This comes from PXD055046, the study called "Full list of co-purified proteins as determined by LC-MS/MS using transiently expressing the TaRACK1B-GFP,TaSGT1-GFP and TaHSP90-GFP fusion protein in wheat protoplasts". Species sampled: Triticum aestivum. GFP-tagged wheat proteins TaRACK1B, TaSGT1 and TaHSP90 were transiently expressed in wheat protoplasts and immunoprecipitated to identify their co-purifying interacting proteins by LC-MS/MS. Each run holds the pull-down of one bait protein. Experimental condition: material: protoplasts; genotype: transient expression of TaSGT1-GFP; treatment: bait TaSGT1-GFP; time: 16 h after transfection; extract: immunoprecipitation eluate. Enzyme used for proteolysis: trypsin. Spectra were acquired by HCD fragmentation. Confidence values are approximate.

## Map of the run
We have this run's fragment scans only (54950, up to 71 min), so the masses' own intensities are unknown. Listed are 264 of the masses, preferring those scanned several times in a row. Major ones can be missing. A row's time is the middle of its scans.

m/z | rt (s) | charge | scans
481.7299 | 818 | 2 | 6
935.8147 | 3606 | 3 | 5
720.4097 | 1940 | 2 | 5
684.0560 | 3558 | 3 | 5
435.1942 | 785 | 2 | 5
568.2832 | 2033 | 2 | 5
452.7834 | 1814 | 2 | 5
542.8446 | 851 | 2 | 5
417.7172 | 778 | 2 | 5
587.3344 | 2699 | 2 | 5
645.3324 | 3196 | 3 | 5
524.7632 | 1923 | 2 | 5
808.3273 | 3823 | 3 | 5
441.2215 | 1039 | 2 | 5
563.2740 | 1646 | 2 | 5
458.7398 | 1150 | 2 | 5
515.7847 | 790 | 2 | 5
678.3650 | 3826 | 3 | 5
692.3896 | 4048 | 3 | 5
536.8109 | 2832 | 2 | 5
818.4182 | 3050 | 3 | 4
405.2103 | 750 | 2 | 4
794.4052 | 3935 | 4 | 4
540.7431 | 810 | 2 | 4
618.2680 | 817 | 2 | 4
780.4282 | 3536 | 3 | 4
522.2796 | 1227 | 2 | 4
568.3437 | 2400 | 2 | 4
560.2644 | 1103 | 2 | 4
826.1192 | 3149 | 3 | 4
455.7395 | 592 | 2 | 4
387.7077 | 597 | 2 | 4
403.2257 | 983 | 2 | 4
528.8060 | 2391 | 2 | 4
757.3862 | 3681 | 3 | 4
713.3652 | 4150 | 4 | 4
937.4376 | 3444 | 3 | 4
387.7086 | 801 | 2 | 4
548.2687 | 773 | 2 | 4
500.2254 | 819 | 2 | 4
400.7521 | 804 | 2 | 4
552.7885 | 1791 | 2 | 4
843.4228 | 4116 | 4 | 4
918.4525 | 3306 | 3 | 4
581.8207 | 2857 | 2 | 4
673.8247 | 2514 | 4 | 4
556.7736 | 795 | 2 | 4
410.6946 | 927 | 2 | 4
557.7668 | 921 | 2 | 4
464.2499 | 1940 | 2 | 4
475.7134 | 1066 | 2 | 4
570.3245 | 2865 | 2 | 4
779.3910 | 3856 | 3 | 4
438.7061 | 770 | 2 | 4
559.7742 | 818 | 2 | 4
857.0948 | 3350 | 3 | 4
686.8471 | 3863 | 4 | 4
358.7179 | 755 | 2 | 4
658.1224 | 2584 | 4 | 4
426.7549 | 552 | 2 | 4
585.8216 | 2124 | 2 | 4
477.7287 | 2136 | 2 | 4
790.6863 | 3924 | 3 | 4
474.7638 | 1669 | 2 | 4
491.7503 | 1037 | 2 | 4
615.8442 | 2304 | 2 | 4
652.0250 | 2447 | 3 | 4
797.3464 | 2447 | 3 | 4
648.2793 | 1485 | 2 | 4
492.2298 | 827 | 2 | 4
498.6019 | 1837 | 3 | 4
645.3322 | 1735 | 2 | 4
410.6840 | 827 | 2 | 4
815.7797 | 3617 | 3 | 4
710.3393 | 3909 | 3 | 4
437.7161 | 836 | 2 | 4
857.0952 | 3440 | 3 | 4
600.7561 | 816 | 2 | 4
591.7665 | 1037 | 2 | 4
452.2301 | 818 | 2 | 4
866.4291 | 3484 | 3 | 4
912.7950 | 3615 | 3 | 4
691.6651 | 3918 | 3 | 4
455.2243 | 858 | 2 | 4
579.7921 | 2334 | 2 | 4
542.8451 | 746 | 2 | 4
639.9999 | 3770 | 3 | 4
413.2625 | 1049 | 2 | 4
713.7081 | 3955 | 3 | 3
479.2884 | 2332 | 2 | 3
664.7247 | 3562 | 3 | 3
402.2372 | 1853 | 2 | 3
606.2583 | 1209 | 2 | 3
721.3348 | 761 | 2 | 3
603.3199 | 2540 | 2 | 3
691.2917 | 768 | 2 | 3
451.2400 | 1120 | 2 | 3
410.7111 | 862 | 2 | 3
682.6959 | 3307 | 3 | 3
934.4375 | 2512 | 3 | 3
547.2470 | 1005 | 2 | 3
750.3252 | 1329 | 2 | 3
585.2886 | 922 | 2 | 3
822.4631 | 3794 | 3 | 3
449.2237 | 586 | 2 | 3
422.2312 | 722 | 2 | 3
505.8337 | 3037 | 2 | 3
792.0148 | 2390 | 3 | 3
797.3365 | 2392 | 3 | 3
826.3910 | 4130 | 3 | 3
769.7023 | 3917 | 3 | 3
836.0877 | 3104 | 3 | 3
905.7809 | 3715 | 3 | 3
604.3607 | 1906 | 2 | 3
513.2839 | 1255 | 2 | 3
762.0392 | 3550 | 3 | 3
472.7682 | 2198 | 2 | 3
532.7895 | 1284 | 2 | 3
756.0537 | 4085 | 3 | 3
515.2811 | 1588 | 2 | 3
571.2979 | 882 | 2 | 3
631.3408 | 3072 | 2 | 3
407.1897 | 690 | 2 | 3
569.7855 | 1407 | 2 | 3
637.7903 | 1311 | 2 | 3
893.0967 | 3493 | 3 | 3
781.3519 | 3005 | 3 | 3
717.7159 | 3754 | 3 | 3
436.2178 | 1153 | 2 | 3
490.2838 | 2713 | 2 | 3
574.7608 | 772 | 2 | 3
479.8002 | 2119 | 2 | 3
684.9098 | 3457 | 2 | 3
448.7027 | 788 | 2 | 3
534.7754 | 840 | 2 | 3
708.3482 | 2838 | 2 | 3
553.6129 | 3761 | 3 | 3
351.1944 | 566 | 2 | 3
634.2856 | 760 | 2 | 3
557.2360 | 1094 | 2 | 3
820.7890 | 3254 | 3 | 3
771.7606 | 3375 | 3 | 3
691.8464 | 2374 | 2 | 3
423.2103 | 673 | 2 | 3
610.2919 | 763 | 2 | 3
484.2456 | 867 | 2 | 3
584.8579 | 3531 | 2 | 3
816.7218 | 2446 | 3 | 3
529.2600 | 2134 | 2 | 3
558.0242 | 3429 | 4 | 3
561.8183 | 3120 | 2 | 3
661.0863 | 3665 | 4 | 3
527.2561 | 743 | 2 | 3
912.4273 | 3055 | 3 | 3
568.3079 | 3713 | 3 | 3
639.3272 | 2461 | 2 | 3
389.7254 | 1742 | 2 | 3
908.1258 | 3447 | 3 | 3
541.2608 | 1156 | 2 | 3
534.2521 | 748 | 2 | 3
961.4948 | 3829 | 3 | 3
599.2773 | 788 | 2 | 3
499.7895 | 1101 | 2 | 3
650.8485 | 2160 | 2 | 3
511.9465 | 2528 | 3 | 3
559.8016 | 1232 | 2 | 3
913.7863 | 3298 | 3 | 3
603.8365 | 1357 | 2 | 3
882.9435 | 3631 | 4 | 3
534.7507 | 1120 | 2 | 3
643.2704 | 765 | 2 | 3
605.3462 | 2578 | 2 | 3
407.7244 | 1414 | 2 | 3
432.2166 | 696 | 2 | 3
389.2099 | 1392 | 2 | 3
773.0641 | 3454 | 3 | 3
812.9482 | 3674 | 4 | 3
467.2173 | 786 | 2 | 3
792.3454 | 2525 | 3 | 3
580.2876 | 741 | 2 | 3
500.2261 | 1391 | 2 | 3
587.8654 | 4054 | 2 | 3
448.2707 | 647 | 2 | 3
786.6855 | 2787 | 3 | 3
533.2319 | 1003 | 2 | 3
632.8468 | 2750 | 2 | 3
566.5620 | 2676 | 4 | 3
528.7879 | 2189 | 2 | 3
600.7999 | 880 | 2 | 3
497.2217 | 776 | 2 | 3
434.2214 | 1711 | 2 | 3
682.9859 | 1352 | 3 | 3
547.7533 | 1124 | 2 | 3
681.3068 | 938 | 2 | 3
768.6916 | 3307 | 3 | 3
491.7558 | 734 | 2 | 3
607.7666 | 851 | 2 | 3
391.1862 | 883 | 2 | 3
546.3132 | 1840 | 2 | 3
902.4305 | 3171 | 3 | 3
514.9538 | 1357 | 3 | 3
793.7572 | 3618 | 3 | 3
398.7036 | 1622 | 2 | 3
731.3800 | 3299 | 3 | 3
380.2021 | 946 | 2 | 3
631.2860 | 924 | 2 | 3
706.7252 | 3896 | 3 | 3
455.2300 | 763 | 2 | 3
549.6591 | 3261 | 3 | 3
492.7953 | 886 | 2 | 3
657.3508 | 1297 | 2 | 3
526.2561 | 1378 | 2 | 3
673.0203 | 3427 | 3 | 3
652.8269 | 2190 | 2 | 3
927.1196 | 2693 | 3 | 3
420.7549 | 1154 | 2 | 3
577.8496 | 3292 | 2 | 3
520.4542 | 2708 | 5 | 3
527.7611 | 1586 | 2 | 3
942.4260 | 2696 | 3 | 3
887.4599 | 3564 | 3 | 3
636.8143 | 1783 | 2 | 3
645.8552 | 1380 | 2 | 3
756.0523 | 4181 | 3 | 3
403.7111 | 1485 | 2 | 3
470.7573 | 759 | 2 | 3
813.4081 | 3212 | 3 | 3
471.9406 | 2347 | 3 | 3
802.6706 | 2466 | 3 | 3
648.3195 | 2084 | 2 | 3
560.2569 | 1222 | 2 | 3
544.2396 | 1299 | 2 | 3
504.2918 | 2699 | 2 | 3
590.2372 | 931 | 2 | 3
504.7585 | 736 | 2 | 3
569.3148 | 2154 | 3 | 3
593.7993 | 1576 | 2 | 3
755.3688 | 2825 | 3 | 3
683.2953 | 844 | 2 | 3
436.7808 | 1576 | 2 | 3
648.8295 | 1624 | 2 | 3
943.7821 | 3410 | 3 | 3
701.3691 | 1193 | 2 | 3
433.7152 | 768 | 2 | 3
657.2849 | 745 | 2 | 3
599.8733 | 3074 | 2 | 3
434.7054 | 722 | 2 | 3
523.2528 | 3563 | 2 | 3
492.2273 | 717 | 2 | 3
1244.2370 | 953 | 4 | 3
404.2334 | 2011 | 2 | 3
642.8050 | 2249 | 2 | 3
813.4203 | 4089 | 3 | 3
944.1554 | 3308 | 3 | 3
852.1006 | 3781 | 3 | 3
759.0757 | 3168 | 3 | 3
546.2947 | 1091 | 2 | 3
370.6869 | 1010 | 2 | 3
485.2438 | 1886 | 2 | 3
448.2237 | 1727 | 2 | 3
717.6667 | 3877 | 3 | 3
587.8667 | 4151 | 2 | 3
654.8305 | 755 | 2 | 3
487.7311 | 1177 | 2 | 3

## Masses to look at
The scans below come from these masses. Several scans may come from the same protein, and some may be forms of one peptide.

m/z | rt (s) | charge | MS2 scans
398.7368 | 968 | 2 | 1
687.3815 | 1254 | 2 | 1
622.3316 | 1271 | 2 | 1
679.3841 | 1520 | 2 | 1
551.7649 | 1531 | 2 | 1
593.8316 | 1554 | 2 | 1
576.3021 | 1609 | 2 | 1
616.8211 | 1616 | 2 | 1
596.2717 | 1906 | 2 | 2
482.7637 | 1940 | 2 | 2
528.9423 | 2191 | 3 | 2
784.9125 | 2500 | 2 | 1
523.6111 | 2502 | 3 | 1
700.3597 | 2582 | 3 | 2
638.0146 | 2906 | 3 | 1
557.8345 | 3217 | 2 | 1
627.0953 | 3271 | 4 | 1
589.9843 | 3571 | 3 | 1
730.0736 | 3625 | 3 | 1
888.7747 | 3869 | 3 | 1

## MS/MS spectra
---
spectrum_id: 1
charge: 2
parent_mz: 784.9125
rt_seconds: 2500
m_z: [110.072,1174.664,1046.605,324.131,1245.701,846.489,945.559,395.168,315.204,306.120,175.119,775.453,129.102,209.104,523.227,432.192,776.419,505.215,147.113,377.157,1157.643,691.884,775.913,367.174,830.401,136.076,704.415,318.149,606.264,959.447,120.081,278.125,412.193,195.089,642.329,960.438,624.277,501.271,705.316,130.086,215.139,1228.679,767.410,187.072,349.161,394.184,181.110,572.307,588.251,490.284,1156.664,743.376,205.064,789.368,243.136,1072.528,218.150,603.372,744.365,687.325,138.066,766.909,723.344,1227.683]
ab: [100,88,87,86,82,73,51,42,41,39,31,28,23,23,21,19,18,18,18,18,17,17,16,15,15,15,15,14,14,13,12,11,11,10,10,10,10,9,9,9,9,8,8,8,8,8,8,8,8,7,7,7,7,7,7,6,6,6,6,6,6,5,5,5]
Peptide matches:
  EGHAQTVAATLAMLR | firm
Protein: Magnesium-protoporphyrin IX methyltransferase C-terminal domain-containing protein (LOC123088190, A0A3B6I1P3)
Annotated peaks: 110.072 imm. H | 175.119 y1 | 181.110 internal HA-CO | 187.072 b2 | 195.089 internal GH | 209.104 internal HA | 215.139 internal TL | 306.120 b3-H2O | 324.131 b3 | 367.174 a4 | 377.157 b4-H2O | 394.184 internal GHAQ | 395.168 b4 | 490.284 y4 | 505.215 b5-H2O | 523.227 b5 | 603.372 y5 | 606.264 b6-H2O | 624.277 b6 | 691.884 y13++ | 704.415 y6 | 723.344 b7 | 775.453 y7 | 775.913 prec-H2O++ | 776.419 prec-H2O++ isotope | 846.489 y8 | 945.559 y9 | 1046.605 y10 | 1156.664 y11-H2O | 1157.643 y11-NH3 | 1174.664 y11 | 1227.683 y12-H2O | 1228.679 y12-NH3 | 1245.701 y12

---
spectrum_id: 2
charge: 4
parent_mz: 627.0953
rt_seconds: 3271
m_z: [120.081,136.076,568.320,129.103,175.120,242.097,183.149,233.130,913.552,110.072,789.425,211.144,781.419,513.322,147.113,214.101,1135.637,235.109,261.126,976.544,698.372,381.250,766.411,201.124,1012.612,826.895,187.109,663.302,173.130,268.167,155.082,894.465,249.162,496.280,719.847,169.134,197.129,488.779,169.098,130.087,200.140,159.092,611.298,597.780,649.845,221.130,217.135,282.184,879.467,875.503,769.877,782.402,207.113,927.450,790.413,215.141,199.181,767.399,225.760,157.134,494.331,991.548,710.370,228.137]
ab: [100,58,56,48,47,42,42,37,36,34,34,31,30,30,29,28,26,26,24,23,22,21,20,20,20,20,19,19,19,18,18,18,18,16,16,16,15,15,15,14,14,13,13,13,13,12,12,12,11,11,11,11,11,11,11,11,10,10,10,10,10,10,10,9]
Peptide matches:
  PVALINNQFLPYPYYAKPAAVR | good
Protein: Kappa-casein (CSN3, P02668, Bos taurus), a common contaminant
Annotated peaks: 120.081 imm. F | 136.076 imm. Y | 169.134 a2 | 175.120 y1 | 197.129 b2 | 268.167 b3 | 381.250 b4 | 494.331 b5 | 496.280 y5-NH3 | 513.322 y5 | 568.320 y10++ | 649.845 y11++ | 698.372 y12++ | 875.503 y8 | 1135.637 y10

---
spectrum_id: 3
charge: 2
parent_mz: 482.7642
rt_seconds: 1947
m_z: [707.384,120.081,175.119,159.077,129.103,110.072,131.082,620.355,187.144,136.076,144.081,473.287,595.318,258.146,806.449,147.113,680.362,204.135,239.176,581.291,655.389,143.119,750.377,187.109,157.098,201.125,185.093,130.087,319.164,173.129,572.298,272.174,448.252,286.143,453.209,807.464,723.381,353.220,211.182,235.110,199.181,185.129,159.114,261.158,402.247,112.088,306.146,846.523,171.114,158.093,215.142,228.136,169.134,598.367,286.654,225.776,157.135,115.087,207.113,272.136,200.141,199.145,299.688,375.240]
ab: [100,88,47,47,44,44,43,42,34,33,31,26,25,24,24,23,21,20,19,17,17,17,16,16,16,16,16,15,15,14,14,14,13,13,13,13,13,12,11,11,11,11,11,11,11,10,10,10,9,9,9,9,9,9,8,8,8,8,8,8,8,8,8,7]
Peptide matches:
  SAVSFALNR | firm
Protein: Vesicle-fusing ATPase (LOC123063420, A0A3B5Y5D9)
Annotated peaks: 112.088 imm. R-NH3 | 120.081 imm. F | 131.082 a2 | 158.093 y1-NH3 | 159.077 b2 | 175.119 y1 | 258.146 b3 | 272.136 y2-NH3 | 306.146 internal SFA | 402.247 y3 | 473.287 y4 | 620.355 y5 | 707.384 y6 | 806.449 y7

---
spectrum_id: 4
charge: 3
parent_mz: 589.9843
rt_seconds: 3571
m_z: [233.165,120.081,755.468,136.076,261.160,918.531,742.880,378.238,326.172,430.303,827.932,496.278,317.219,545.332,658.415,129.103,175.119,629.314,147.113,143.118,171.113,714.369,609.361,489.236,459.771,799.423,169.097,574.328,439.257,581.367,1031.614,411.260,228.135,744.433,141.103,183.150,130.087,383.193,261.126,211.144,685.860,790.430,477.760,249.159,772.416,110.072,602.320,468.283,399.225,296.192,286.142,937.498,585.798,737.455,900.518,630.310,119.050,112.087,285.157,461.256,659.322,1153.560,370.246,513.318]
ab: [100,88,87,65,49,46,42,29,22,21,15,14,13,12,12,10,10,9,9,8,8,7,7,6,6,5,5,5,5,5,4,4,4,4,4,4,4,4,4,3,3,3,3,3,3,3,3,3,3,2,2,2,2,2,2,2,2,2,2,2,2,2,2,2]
Peptide matches:
  LGIGGLSSEFTDIFRR | firm
Protein: Vesicle-fusing ATPase (LOC123063420, A0A3B5Y5D9)
Annotated peaks: 112.087 imm. R-NH3 | 120.081 imm. F | 143.118 a2 | 171.113 b2 | 175.119 y1 | 228.135 internal GIG | 285.157 internal GIGG | 296.192 y4++ | 477.760 y7++ | 585.798 y9++ | 629.314 y10++ | 685.860 y11++ | 714.369 y12++ | 742.880 y13++ | 790.430 y6-NH3 | 799.423 y14++ | 827.932 y15++ | 937.498 y7-NH3 | 1153.560 y9-NH3
Apparently also in the isolation window: FLYPLDIGIK/2 at m/z 589.84, with 147.113 y1 | 261.160 b2 | 317.219 y3 | 430.303 y4 | 545.332 y5 | 658.415 y6 | 755.468 y7 | 918.531 y8 | 1031.614 y9

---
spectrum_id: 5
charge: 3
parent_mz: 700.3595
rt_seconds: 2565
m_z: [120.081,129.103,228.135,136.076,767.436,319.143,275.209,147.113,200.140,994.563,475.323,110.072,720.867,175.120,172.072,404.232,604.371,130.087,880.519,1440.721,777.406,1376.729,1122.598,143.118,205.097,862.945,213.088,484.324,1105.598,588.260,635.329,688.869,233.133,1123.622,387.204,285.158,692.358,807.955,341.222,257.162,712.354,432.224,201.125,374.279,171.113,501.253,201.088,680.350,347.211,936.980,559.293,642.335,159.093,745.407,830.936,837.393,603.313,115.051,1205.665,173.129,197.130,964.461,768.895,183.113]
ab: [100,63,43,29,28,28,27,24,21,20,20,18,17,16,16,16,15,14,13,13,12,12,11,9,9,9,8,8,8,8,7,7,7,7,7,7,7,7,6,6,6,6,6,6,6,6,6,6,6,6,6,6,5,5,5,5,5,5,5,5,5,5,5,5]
Peptide matches:
  GGIFGNIGNM[Oxidation]QNLYETVKK | tentative
  GGLFGNIGNM[Oxidation]QNLYETVKK | tentative
These differ only by I and L, which have the same mass.
Protein: Nucleoid-associated protein (LOC123132479, A0A9R1I7H7)
Annotated peaks, assuming the first: 115.051 b2 | 120.081 imm. F | 129.103 y1-H2O | 130.087 y1-NH3 | 136.076 imm. Y | 143.118 internal GI-CO | 147.113 y1 | 171.113 internal GI | 172.072 internal GN | 173.129 internal TV-CO | 183.113 internal TV-H2O | 200.140 a3 | 201.125 internal TV | 205.097 internal FG | 228.135 b3 | 275.209 y2 | 285.158 internal GNI | 319.143 internal FGN | 374.279 y3 | 404.232 a5 | 432.224 b5 | 475.323 y4 | 604.371 y5 | 635.329 y10++ | 642.335 b7-NH3 | 688.869 y12-CH4SO++ | 692.358 y11++ | 712.354 y12-NH3++ | 720.867 y12++ | 745.407 y13-CH4SO++ | 767.436 y6 | 768.895 y13-NH3++ | 777.406 y13++ | 830.936 y15-CH4SO++ | 862.945 y15++ | 880.519 y7 | 994.563 y8 | 1105.598 y9-NH3 | 1205.665 y10-CH4SO | 1376.729 y12-CH4SO | 1440.721 y12

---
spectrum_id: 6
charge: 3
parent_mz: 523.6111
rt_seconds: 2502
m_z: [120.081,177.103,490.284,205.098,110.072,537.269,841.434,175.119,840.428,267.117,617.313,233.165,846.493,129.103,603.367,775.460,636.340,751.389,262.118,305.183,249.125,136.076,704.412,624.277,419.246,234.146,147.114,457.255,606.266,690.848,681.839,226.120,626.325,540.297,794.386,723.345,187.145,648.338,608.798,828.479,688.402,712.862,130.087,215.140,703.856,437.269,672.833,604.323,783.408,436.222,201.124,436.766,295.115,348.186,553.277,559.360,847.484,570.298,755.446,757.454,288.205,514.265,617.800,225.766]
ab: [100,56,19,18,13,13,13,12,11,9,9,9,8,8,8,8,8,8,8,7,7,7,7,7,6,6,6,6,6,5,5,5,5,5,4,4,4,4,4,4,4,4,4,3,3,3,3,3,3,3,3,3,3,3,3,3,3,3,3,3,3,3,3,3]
The same neutral mass as scan 1, at another charge and at about the same time. The peaks in common include scan 1's b6, b7, y1, y4, y5, y6, y7 and y8.
Peptide matches:
  EGHAQTVAATLAMLR | firm
Protein: Magnesium-protoporphyrin IX methyltransferase C-terminal domain-containing protein (LOC123088190, A0A3B6I1P3)
Annotated peaks: 110.072 imm. H | 175.119 y1 | 262.118 b5++ | 288.205 y2 | 419.246 y3 | 490.284 y4 | 603.367 y5 | 606.266 b6-H2O | 624.277 b6 | 704.412 y6 | 723.345 b7 | 757.454 y7-H2O | 775.460 y7 | 794.386 b8 | 828.479 y8-H2O | 846.493 y8

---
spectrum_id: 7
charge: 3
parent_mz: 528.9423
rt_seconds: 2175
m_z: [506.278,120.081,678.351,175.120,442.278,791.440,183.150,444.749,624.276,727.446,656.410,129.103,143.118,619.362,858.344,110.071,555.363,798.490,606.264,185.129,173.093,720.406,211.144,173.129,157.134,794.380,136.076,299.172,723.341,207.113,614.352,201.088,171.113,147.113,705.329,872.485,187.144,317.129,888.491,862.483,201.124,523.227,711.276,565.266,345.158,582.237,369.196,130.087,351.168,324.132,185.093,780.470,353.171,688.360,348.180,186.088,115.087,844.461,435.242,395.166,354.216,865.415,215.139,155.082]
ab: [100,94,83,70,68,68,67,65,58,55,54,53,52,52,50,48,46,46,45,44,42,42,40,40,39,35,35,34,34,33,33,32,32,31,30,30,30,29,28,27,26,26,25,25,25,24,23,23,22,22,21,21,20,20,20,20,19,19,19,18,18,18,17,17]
Against scan 6, the neutral mass is about 15.99 Da heavier. The peaks in common include that scan's b6, b7, b8 and y1. Moved by the same mass: scan 6's y3 to 435.242, y4 to 506.278, y5 to 619.362, y6 to 720.406, y7 to 791.440.
Peptide matches:
  EGHAQTVAATLAM[Oxidation]LR | firm
Protein: Magnesium-protoporphyrin IX methyltransferase C-terminal domain-containing protein (LOC123088190, A0A3B6I1P3)
Annotated peaks: 110.071 imm. H | 175.120 y1 | 324.132 b3 | 353.171 b7-H2O++ | 395.166 b4 | 435.242 y3 | 442.278 y4-CH4SO | 506.278 y4 | 523.227 b5 | 555.363 y5-CH4SO | 606.264 b6-H2O | 619.362 y5 | 624.276 b6 | 656.410 y6-CH4SO | 705.329 b7-H2O | 720.406 y6 | 723.341 b7 | 727.446 y7-CH4SO | 791.440 y7 | 794.380 b8 | 798.490 y8-CH4SO | 844.461 y8-H2O | 862.483 y8 | 865.415 b9

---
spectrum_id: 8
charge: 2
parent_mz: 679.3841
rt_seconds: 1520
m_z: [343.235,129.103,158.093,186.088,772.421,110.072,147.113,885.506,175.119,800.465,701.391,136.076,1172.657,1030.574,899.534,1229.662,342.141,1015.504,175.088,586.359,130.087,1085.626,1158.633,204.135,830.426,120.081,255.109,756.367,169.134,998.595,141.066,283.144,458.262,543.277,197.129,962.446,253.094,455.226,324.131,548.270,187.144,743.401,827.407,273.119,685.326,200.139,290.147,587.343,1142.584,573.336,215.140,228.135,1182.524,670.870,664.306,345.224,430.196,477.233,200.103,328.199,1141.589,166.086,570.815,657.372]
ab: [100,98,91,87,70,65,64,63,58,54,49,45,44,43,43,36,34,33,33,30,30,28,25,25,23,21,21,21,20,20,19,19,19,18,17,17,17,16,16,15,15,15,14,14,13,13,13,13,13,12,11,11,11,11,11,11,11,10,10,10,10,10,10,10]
Peptide matches:
  KAQMVVQVEAVR | firm
Protein: Nucleoid-associated protein (LOC123132479, A0A9R1I7H7)
Annotated peaks: 158.093 y1-NH3 | 175.119 y1 | 200.139 b2 | 328.199 b3 | 345.224 y3 | 570.815 y10-H2O++ | 573.336 y5 | 657.372 b6 | 670.870 prec-NH3++ | 701.391 y6 | 800.465 y7 | 899.534 y8 | 1030.574 y9 | 1158.633 y10 | 1229.662 y11
Apparently also in the isolation window: NASSLLADKDPVK/2 at m/z 679.37, with 147.113 y1 | 186.088 b2 | 273.119 b3 | 343.235 y3 | 458.262 y4 | 586.359 y5 | 772.421 y7 | 885.506 y8 | 998.595 y9 | 1015.504 b10 | 1085.626 y10 | 1172.657 y11

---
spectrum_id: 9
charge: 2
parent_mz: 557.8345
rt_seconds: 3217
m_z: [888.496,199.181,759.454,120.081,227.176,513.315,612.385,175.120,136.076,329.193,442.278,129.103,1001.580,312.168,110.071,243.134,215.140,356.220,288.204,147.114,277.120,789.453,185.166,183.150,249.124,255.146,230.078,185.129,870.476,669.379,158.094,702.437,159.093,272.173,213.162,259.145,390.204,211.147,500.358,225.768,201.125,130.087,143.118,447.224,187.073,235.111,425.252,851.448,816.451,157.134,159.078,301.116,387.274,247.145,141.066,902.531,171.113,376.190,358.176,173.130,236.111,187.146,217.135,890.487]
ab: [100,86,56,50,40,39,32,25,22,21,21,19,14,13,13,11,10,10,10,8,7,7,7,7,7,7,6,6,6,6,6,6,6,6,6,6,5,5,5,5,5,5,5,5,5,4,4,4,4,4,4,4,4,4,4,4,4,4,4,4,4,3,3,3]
Peptide matches:
  LLEFVAIGPR | firm
Protein: Vesicle-fusing ATPase (LOC123063420, A0A3B5Y5D9)
Annotated peaks: 120.081 imm. F | 143.118 internal VA-CO | 157.134 internal AI-CO | 158.094 y1-NH3 | 171.113 internal VA | 175.120 y1 | 185.129 internal AI | 199.181 a2 | 215.140 internal LE-CO | 227.176 b2 | 243.134 internal LE | 247.145 internal FV | 249.124 internal EF-CO | 255.146 y2-NH3 | 272.173 y2 | 277.120 internal EF | 312.168 y3-NH3 | 329.193 y3 | 356.220 b3 | 358.176 internal EFV-H2O | 376.190 internal EFV | 390.204 internal LEF | 425.252 y4-NH3 | 442.278 y4 | 447.224 internal EFVA | 513.315 y5 | 612.385 y6 | 759.454 y7 | 888.496 y8 | 1001.580 y9

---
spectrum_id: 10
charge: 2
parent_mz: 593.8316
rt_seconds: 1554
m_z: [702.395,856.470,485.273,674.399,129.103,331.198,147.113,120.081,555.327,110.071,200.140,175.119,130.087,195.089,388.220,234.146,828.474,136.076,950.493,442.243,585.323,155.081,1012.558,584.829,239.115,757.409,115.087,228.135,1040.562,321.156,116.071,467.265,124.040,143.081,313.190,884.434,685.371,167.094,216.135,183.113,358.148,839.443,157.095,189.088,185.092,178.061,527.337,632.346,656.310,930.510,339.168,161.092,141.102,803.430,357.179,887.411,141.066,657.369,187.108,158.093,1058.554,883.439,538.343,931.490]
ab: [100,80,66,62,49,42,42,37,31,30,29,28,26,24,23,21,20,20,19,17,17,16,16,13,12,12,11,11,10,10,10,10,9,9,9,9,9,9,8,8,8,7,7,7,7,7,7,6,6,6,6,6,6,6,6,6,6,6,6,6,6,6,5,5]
Peptide matches:
  RVGELFPGPSK | firm
Protein: Magnesium-protoporphyrin IX methyltransferase C-terminal domain-containing protein (LOC123088190, A0A3B6I1P3)
Annotated peaks: 120.081 imm. F | 129.103 y1-H2O | 130.087 y1-NH3 | 147.113 y1 | 155.081 internal PG | 185.092 internal PS | 216.135 y2-H2O | 234.146 y2 | 313.190 y3-H2O | 331.198 y3 | 339.168 internal PGPS | 388.220 y4 | 442.243 b4 | 467.265 y5-H2O | 485.273 y5 | 555.327 b5 | 584.829 prec-H2O++ | 585.323 prec-NH3++ | 632.346 y6 | 674.399 a6 | 685.371 b6-NH3 | 702.395 b6 | 828.474 a8 | 839.443 b8-NH3 | 856.470 b8 | 931.490 y9 | 1012.558 y10-H2O | 1040.562 b10

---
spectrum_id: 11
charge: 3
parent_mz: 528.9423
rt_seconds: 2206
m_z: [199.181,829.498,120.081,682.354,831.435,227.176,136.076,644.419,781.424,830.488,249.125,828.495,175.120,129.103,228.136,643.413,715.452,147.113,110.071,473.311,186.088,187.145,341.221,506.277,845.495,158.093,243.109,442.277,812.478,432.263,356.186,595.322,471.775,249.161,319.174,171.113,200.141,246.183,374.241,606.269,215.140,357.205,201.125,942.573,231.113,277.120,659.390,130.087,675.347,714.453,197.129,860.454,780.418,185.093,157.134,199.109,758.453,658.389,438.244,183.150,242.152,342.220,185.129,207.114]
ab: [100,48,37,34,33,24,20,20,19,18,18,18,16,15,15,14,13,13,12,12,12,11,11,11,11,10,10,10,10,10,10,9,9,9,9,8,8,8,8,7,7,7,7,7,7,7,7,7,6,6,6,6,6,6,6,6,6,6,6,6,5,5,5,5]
Peptide matches:
  EGHAQTVAATLAM[Oxidation]LR | tentative
Protein: Magnesium-protoporphyrin IX methyltransferase C-terminal domain-containing protein (LOC123088190, A0A3B6I1P3), if the peptide is right
Annotated peaks: 110.071 imm. H | 158.093 y1-NH3 | 175.120 y1 | 442.277 y4-CH4SO | 506.277 y4 | 606.269 b6-H2O
Apparently also in the isolation window: LINAGIVQVK/2 at m/z 527.83, with 147.113 y1 | 227.176 b2 | 246.183 y2 | 374.241 y3 | 473.311 y4 | 643.413 y6 | 714.453 y7 | 828.495 y8

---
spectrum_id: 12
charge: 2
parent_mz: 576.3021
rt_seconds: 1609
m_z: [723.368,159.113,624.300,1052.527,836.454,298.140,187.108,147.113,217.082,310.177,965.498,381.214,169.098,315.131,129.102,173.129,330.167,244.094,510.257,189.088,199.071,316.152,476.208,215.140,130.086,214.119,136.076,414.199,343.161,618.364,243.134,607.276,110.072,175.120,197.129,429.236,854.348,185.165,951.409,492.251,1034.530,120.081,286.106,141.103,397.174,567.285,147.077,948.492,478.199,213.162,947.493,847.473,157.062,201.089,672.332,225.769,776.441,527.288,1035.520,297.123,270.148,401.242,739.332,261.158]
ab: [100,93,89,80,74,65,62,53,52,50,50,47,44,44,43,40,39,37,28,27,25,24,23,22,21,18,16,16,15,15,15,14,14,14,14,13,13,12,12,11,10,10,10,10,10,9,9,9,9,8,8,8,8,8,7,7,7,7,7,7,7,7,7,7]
Peptide matches:
  VSELVNEAYK | firm
Protein: Nucleoid-associated protein (LOC123132479, A0A9R1I7H7)
Annotated peaks: 129.102 y1-H2O | 130.086 y1-NH3 | 136.076 imm. Y | 147.113 y1 | 159.113 a2 | 169.098 b2-H2O | 185.165 internal LV-CO | 187.108 b2 | 189.088 internal SE-CO | 199.071 internal SE-H2O | 201.089 internal EA | 213.162 internal LV | 214.119 internal VN | 215.140 internal EL-CO | 217.082 internal SE | 243.134 internal EL | 244.094 internal NE | 297.123 internal NEA-H2O | 298.140 b3-H2O | 310.177 y2 | 315.131 internal NEA | 316.152 b3 | 330.167 internal SEL | 343.161 internal VNE | 381.214 y3 | 401.242 a4 | 414.199 internal VNEA | 429.236 b4 | 492.251 y4-H2O | 510.257 y4 | 607.276 y5-NH3 | 624.300 y5 | 723.368 y6 | 836.454 y7 | 947.493 y8-H2O | 948.492 y8-H2O isotope | 965.498 y8 | 1052.527 y9

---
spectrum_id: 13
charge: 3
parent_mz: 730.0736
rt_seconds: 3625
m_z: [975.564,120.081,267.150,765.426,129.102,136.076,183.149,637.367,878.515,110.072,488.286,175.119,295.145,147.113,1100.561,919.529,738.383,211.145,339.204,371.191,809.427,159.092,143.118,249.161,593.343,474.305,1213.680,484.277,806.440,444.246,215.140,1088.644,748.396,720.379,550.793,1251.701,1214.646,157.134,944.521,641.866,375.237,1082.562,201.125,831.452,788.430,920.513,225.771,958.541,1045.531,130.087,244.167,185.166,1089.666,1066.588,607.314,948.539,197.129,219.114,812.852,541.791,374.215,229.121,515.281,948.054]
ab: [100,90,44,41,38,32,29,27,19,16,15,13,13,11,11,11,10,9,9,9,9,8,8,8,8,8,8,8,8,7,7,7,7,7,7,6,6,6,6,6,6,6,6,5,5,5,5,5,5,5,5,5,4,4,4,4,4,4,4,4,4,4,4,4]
Peptide matches:
  FFSDKIAKYIPIQYVLSR | firm
Protein: Kappa-casein (CSN3, P02668, Bos taurus), a common contaminant
Annotated peaks: 120.081 imm. F | 136.076 imm. Y | 175.119 y1 | 183.149 internal IP-CO | 201.125 internal LS | 211.145 internal IP | 267.150 a2 | 295.145 b2 | 339.204 internal PIQ | 374.215 y6-H2O++ | 375.237 y3 | 444.246 internal SDKI | 474.305 y4 | 488.286 y8++ | 541.791 b9-H2O++ | 550.793 b9++ | 637.367 y5 | 720.379 b6-H2O | 738.383 b6 | 748.396 y6-NH3 | 765.426 y6 | 809.427 b7 | 878.515 y7 | 958.541 y8-NH3 | 975.564 y8 | 1082.562 b9-H2O | 1088.644 y9 | 1251.701 y10

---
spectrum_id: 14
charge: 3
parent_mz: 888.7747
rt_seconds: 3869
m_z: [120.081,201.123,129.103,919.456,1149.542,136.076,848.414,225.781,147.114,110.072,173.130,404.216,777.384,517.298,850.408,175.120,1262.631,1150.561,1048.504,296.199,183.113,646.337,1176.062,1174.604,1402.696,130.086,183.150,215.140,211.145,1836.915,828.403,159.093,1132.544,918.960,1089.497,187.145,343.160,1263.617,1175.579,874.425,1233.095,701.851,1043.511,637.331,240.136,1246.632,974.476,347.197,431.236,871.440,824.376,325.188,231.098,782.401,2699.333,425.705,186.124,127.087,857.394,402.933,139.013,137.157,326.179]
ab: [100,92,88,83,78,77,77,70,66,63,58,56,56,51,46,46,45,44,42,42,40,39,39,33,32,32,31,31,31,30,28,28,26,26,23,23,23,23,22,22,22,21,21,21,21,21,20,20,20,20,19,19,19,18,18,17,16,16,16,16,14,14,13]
Peptide matches:
  VTLSGNQQPINVEITEAAMELGAEK and a sodium ion in place of a proton (+21.982 Da), position not fixed by the fragments | good
Protein: Nucleoid-associated protein (LOC123132479, A0A9R1I7H7)
Annotated peaks: 129.103 y1-H2O | 130.086 y1-NH3 | 147.114 y1 | 173.130 a2 | 183.113 b2-H2O | 183.150 internal PI-CO | 187.145 internal TL-CO | 201.123 b2 | 211.145 internal PI | 215.140 internal TL | 231.098 internal TE | 296.199 b3-H2O | 325.188 internal PIN | 347.197 y3 | 404.216 y4 | 517.298 y5 | 646.337 y6 | 777.384 y7 | 848.414 y8 | 918.960 y17++ | 919.456 y9 | 974.476 y18-NH3++ | 1048.504 y10 | 1132.544 y21++ | 1149.542 y11 | 1176.062 y22++ | 1262.631 y12 | 1402.696 b13 | 1836.915 y17

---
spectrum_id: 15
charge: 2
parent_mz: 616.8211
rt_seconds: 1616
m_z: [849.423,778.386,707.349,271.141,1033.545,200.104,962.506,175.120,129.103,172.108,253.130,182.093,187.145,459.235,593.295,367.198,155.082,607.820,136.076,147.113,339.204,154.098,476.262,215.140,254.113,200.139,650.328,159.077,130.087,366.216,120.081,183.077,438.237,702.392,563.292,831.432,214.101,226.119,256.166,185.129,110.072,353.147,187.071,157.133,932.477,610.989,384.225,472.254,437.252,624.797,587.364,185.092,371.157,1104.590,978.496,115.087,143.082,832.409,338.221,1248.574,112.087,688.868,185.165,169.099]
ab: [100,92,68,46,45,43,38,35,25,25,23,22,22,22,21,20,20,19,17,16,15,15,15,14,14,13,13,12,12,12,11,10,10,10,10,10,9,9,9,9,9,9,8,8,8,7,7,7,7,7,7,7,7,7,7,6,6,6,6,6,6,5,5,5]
Peptide matches:
  QAALAAGSSPGFR | firm
Protein: a variant or close relative of Magnesium-protoporphyrin IX methyltransferase C-terminal domain-containing protein (LOC123088190, A0A3B6I1P3)
Annotated peaks: 112.087 imm. R-NH3 | 115.087 internal AA-CO | 120.081 imm. F | 143.082 internal AA | 155.082 internal PG | 157.133 internal AL-CO | 172.108 a2 | 175.120 y1 | 182.093 b2-H2O | 183.077 b2-NH3 | 185.092 internal SP | 185.129 internal AL | 200.104 b2 | 253.130 b3-H2O | 254.113 b3-NH3 | 256.166 internal AAL | 271.141 b3 | 366.216 b4-H2O | 367.198 b4-NH3 | 384.225 b4 | 437.252 b5-H2O | 438.237 b5-NH3 | 459.235 y4-NH3 | 476.262 y4 | 563.292 y5 | 607.820 prec-H2O++ | 650.328 y6 | 707.349 y7 | 778.386 y8 | 849.423 y9 | 962.506 y10 | 1033.545 y11 | 1104.590 y12

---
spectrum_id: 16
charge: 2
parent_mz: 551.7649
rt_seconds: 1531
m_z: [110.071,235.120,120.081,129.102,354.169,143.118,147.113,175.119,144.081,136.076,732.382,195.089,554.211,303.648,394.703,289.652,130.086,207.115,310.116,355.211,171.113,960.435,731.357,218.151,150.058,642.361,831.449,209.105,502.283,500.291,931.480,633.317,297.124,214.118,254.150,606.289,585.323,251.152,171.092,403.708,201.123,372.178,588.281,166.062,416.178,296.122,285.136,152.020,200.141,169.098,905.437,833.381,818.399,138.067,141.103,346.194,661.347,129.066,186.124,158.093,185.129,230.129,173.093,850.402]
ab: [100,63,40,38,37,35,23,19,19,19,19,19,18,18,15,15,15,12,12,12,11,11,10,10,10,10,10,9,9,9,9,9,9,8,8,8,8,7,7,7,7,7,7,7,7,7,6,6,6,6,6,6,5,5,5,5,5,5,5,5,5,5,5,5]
Peptide matches:
  HPHPHLSFM | good
Protein: Kappa-casein (CSN3, P02668, Bos taurus), a common contaminant
Annotated peaks: 110.071 imm. H | 120.081 imm. F | 150.058 y1 | 235.120 b2 | 297.124 y2 | 303.648 b5++ | 354.169 b3-H2O | 372.178 b3 | 394.703 b7-H2O++ | 403.708 b7++ | 588.281 b5-H2O | 606.289 b5 | 731.357 y6 | 850.402 y7-H2O

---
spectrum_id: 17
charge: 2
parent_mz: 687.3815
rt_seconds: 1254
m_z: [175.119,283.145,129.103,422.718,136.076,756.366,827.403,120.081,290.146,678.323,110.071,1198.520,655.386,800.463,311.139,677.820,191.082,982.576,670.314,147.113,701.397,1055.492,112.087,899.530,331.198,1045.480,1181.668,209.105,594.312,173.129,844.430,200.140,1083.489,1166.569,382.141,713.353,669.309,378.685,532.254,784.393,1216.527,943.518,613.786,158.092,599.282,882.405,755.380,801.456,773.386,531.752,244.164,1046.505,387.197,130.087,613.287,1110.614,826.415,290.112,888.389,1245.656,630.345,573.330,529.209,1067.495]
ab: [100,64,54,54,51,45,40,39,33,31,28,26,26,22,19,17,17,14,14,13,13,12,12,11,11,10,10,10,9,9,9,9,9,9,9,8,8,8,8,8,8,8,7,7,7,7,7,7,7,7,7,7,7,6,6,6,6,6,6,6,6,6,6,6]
Against scan 8, the neutral mass is about 15.99 Da heavier. The peaks in common include scan 8's b2, y1, y5, y6, y7 and y8. Moved by the same mass: scan 8's y11 to 1245.656.
Peptide matches:
  KAQM[Oxidation]VVQVEAVR | firm
Protein: Nucleoid-associated protein (LOC123132479, A0A9R1I7H7)
Annotated peaks: 112.087 imm. R-NH3 | 158.092 y1-NH3 | 175.119 y1 | 200.140 b2 | 573.330 y5 | 655.386 prec-CH4SO++ | 701.397 y6 | 784.393 b7-NH3 | 800.463 y7 | 899.530 y8 | 1181.668 y11-CH4SO | 1245.656 y11

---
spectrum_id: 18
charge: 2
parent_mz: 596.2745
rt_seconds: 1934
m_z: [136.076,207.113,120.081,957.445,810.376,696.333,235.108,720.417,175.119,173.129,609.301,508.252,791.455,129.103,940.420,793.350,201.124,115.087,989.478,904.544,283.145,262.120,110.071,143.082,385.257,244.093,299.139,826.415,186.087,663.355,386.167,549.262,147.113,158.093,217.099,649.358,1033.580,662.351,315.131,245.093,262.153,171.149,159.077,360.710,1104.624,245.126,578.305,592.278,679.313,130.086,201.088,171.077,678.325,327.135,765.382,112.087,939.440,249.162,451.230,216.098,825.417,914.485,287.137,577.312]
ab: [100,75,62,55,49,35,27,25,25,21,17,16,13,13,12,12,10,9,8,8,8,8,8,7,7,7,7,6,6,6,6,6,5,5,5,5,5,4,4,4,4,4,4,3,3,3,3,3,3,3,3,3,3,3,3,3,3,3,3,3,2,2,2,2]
Peptide matches:
  AYFNSTGFER | firm
Protein: Magnesium-protoporphyrin IX methyltransferase C-terminal domain-containing protein (LOC123088190, A0A3B6I1P3)
Annotated peaks: 112.087 imm. R-NH3 | 120.081 imm. F | 136.076 imm. Y | 158.093 y1-NH3 | 159.077 internal TG | 175.119 y1 | 207.113 a2 | 217.099 b2-H2O | 235.108 b2 | 262.120 internal FN | 287.137 y2-NH3 | 451.230 y3 | 508.252 y4 | 592.278 y5-NH3 | 609.301 y5 | 678.325 y6-H2O | 679.313 y6-NH3 | 696.333 y6 | 793.350 y7-NH3 | 810.376 y7 | 939.440 y8-H2O | 940.420 y8-NH3 | 957.445 y8
Apparently also in the isolation window: AAQDIANAELAPTHPIR/3 at m/z 596.65, with 143.082 b2 | 385.257 y3 | 386.167 b4 | 720.417 y6 | 791.455 y7 | 904.544 y8 | 1033.580 y9 | 1104.624 y10

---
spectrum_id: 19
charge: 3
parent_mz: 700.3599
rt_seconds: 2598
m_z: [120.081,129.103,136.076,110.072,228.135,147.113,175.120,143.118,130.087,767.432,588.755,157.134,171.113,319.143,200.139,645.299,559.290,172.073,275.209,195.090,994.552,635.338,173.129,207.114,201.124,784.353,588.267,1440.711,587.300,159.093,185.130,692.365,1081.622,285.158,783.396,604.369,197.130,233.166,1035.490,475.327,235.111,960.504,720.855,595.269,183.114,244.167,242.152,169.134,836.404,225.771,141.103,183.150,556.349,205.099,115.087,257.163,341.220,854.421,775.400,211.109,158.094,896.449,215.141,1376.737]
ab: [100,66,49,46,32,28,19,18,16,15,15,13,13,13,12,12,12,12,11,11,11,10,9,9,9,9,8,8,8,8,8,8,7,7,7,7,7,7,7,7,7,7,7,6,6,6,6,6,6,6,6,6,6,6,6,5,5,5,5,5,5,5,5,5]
Peptide matches:
  GGIFGNIGNM[Oxidation]QNLYETVKK | tentative
  GGLFGNIGNM[Oxidation]QNLYETVKK | tentative
These differ only by I and L, which have the same mass.
Protein: Nucleoid-associated protein (LOC123132479, A0A9R1I7H7)
Annotated peaks, assuming the first: 120.081 imm. F | 129.103 y1-H2O | 130.087 y1-NH3 | 136.076 imm. Y | 147.113 y1 | 200.139 a3 | 228.135 b3 | 275.209 y2 | 285.158 internal GNI | 319.143 internal FGN | 475.327 y4 | 604.369 y5 | 635.338 y10++ | 720.855 y12++ | 767.432 y6 | 854.421 y15-NH3++ | 994.552 y8 | 1440.711 y12

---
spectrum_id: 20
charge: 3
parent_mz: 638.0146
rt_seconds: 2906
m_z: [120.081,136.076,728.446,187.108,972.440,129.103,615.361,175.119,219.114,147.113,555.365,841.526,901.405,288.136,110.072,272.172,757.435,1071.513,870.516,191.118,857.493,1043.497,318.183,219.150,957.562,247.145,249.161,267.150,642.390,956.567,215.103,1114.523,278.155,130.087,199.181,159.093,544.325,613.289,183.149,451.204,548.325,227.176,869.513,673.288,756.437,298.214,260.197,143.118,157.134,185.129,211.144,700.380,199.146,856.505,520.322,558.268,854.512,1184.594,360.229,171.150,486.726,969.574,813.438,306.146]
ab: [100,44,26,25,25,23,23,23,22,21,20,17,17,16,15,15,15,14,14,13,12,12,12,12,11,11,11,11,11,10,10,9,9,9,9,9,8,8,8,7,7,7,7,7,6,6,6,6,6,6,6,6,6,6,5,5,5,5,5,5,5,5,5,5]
Peptide matches:
  SNRAEDLDAVLLAQQLR | firm
Protein: Vesicle-fusing ATPase (LOC123063420, A0A3B5Y5D9)
Annotated peaks: 175.119 y1 | 298.214 internal LLA | 451.204 b8++ | 486.726 b9++ | 544.325 y4 | 558.268 b5 | 615.361 y5 | 673.288 b6 | 728.446 y6 | 841.526 y7 | 901.405 b8 | 972.440 b9 | 1071.513 b10 | 1184.594 b11

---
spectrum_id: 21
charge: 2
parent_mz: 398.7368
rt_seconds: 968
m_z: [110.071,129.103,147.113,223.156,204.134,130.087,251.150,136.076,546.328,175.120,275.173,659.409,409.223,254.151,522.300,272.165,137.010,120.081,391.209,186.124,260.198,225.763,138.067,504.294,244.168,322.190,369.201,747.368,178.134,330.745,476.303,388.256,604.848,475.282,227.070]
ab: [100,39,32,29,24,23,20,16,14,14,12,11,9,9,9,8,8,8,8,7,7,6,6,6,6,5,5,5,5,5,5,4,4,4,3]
Peptide matches:
  HLASLAGK | firm
Protein: Magnesium-protoporphyrin IX methyltransferase C-terminal domain-containing protein (LOC123088190, A0A3B6I1P3)
Annotated peaks: 110.071 imm. H | 129.103 y1-H2O | 130.087 y1-NH3 | 147.113 y1 | 186.124 y2-H2O | 204.134 y2 | 223.156 a2 | 251.150 b2 | 275.173 y3 | 322.190 b3 | 388.256 y4 | 391.209 b4-H2O | 409.223 b4 | 475.282 y5 | 504.294 b5-H2O | 522.300 b5 | 546.328 y6 | 659.409 y7

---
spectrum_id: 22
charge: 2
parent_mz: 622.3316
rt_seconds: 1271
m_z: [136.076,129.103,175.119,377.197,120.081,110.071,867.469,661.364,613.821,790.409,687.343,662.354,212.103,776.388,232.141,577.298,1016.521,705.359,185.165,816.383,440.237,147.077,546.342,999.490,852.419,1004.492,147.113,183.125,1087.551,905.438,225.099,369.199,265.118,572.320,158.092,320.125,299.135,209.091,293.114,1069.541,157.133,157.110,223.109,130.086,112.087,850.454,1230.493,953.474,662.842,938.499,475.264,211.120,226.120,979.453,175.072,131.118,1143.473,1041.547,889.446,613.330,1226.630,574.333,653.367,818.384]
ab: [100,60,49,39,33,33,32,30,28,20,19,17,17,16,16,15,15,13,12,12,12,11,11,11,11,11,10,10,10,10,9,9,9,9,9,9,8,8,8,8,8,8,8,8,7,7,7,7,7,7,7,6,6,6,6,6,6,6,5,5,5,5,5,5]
Peptide matches:
  RAPTQVVDAMR | firm
Protein: Uncharacterized protein (CFC21_094928, A0A9R1LP90)
Annotated peaks: 112.087 imm. R-NH3 | 157.110 y1-H2O | 158.092 y1-NH3 | 175.119 y1 | 211.120 b2-NH3 | 377.197 y3 | 613.330 prec-H2O++ | 613.821 prec-NH3++ | 653.367 b6 | 850.454 b8-NH3 | 867.469 b8 | 938.499 b9 | 999.490 y9-NH3 | 1016.521 y9 | 1041.547 a10 | 1069.541 b10 | 1087.551 y10

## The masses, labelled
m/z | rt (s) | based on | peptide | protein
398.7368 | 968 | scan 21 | HLASLAGK | Magnesium-protoporphyrin IX methyltransferase C-terminal domain-containing protein (A0A3B6I1P3)
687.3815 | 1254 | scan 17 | KAQM[Oxidation]VVQVEAVR | Nucleoid-associated protein (A0A9R1I7H7)
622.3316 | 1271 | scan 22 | RAPTQVVDAMR | Uncharacterized protein (A0A9R1LP90)
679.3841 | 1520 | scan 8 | KAQMVVQVEAVR | Nucleoid-associated protein (A0A9R1I7H7)
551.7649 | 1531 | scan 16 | HPHPHLSFM | CSN3 of Bos taurus, a contaminant
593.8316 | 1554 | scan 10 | RVGELFPGPSK | Magnesium-protoporphyrin IX methyltransferase C-terminal domain-containing protein (A0A3B6I1P3)
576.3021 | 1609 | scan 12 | VSELVNEAYK | Nucleoid-associated protein (A0A9R1I7H7)
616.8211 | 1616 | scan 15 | QAALAAGSSPGFR | a variant or close relative of Magnesium-protoporphyrin IX methyltransferase C-terminal domain-containing protein (A0A3B6I1P3)
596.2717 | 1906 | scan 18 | AYFNSTGFER | Magnesium-protoporphyrin IX methyltransferase C-terminal domain-containing protein (A0A3B6I1P3)
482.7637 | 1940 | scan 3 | SAVSFALNR | Vesicle-fusing ATPase (A0A3B5Y5D9)
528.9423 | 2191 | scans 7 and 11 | EGHAQTVAATLAM[Oxidation]LR | Magnesium-protoporphyrin IX methyltransferase C-terminal domain-containing protein (A0A3B6I1P3)
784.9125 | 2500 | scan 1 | EGHAQTVAATLAMLR | Magnesium-protoporphyrin IX methyltransferase C-terminal domain-containing protein (A0A3B6I1P3)
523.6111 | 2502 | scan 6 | EGHAQTVAATLAMLR | Magnesium-protoporphyrin IX methyltransferase C-terminal domain-containing protein (A0A3B6I1P3)
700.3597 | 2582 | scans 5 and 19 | GGIFGNIGNM[Oxidation]QNLYETVKK (I or L uncertain) | Nucleoid-associated protein (A0A9R1I7H7)
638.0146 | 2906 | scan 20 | SNRAEDLDAVLLAQQLR | Vesicle-fusing ATPase (A0A3B5Y5D9)
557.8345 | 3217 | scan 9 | LLEFVAIGPR | Vesicle-fusing ATPase (A0A3B5Y5D9)
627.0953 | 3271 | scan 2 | PVALINNQFLPYPYYAKPAAVR | CSN3 of Bos taurus, a contaminant
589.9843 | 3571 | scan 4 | LGIGGLSSEFTDIFRR | Vesicle-fusing ATPase (A0A3B5Y5D9)
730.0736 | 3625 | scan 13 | FFSDKIAKYIPIQYVLSR | CSN3 of Bos taurus, a contaminant
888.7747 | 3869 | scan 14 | VTLSGNQQPINVEITEAAMELGAEK + a sodium ion in place of a proton (+21.982 Da) (site open) | Nucleoid-associated protein (A0A9R1I7H7)

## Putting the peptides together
- Scans 1, 6, 7, 10, 15, 18 and 21: 5 peptides of Magnesium-protoporphyrin IX methyltransferase C-terminal domain-containing protein (LOC123088190, A0A3B6I1P3) or of its close relatives. Scan 11 may belong here too.
- Scans 2, 13 and 16: 3 peptides of Kappa-casein (CSN3, P02668, Bos taurus), a common contaminant. These scans cover residues 38-55, 68-89 and 119-127 of its 190 residues.
- Scans 3, 4, 9 and 20: 4 peptides of Vesicle-fusing ATPase (LOC123063420, A0A3B5Y5D9). These scans cover residues 120-136, 222-237, 451-459 and 609-618 of its 747 residues.
- Scans 5, 8, 12, 14, 17 and 19: 4 peptides of Nucleoid-associated protein (LOC123132479, A0A9R1I7H7). These scans cover residues 72-101 and 122-156 of its 188 residues.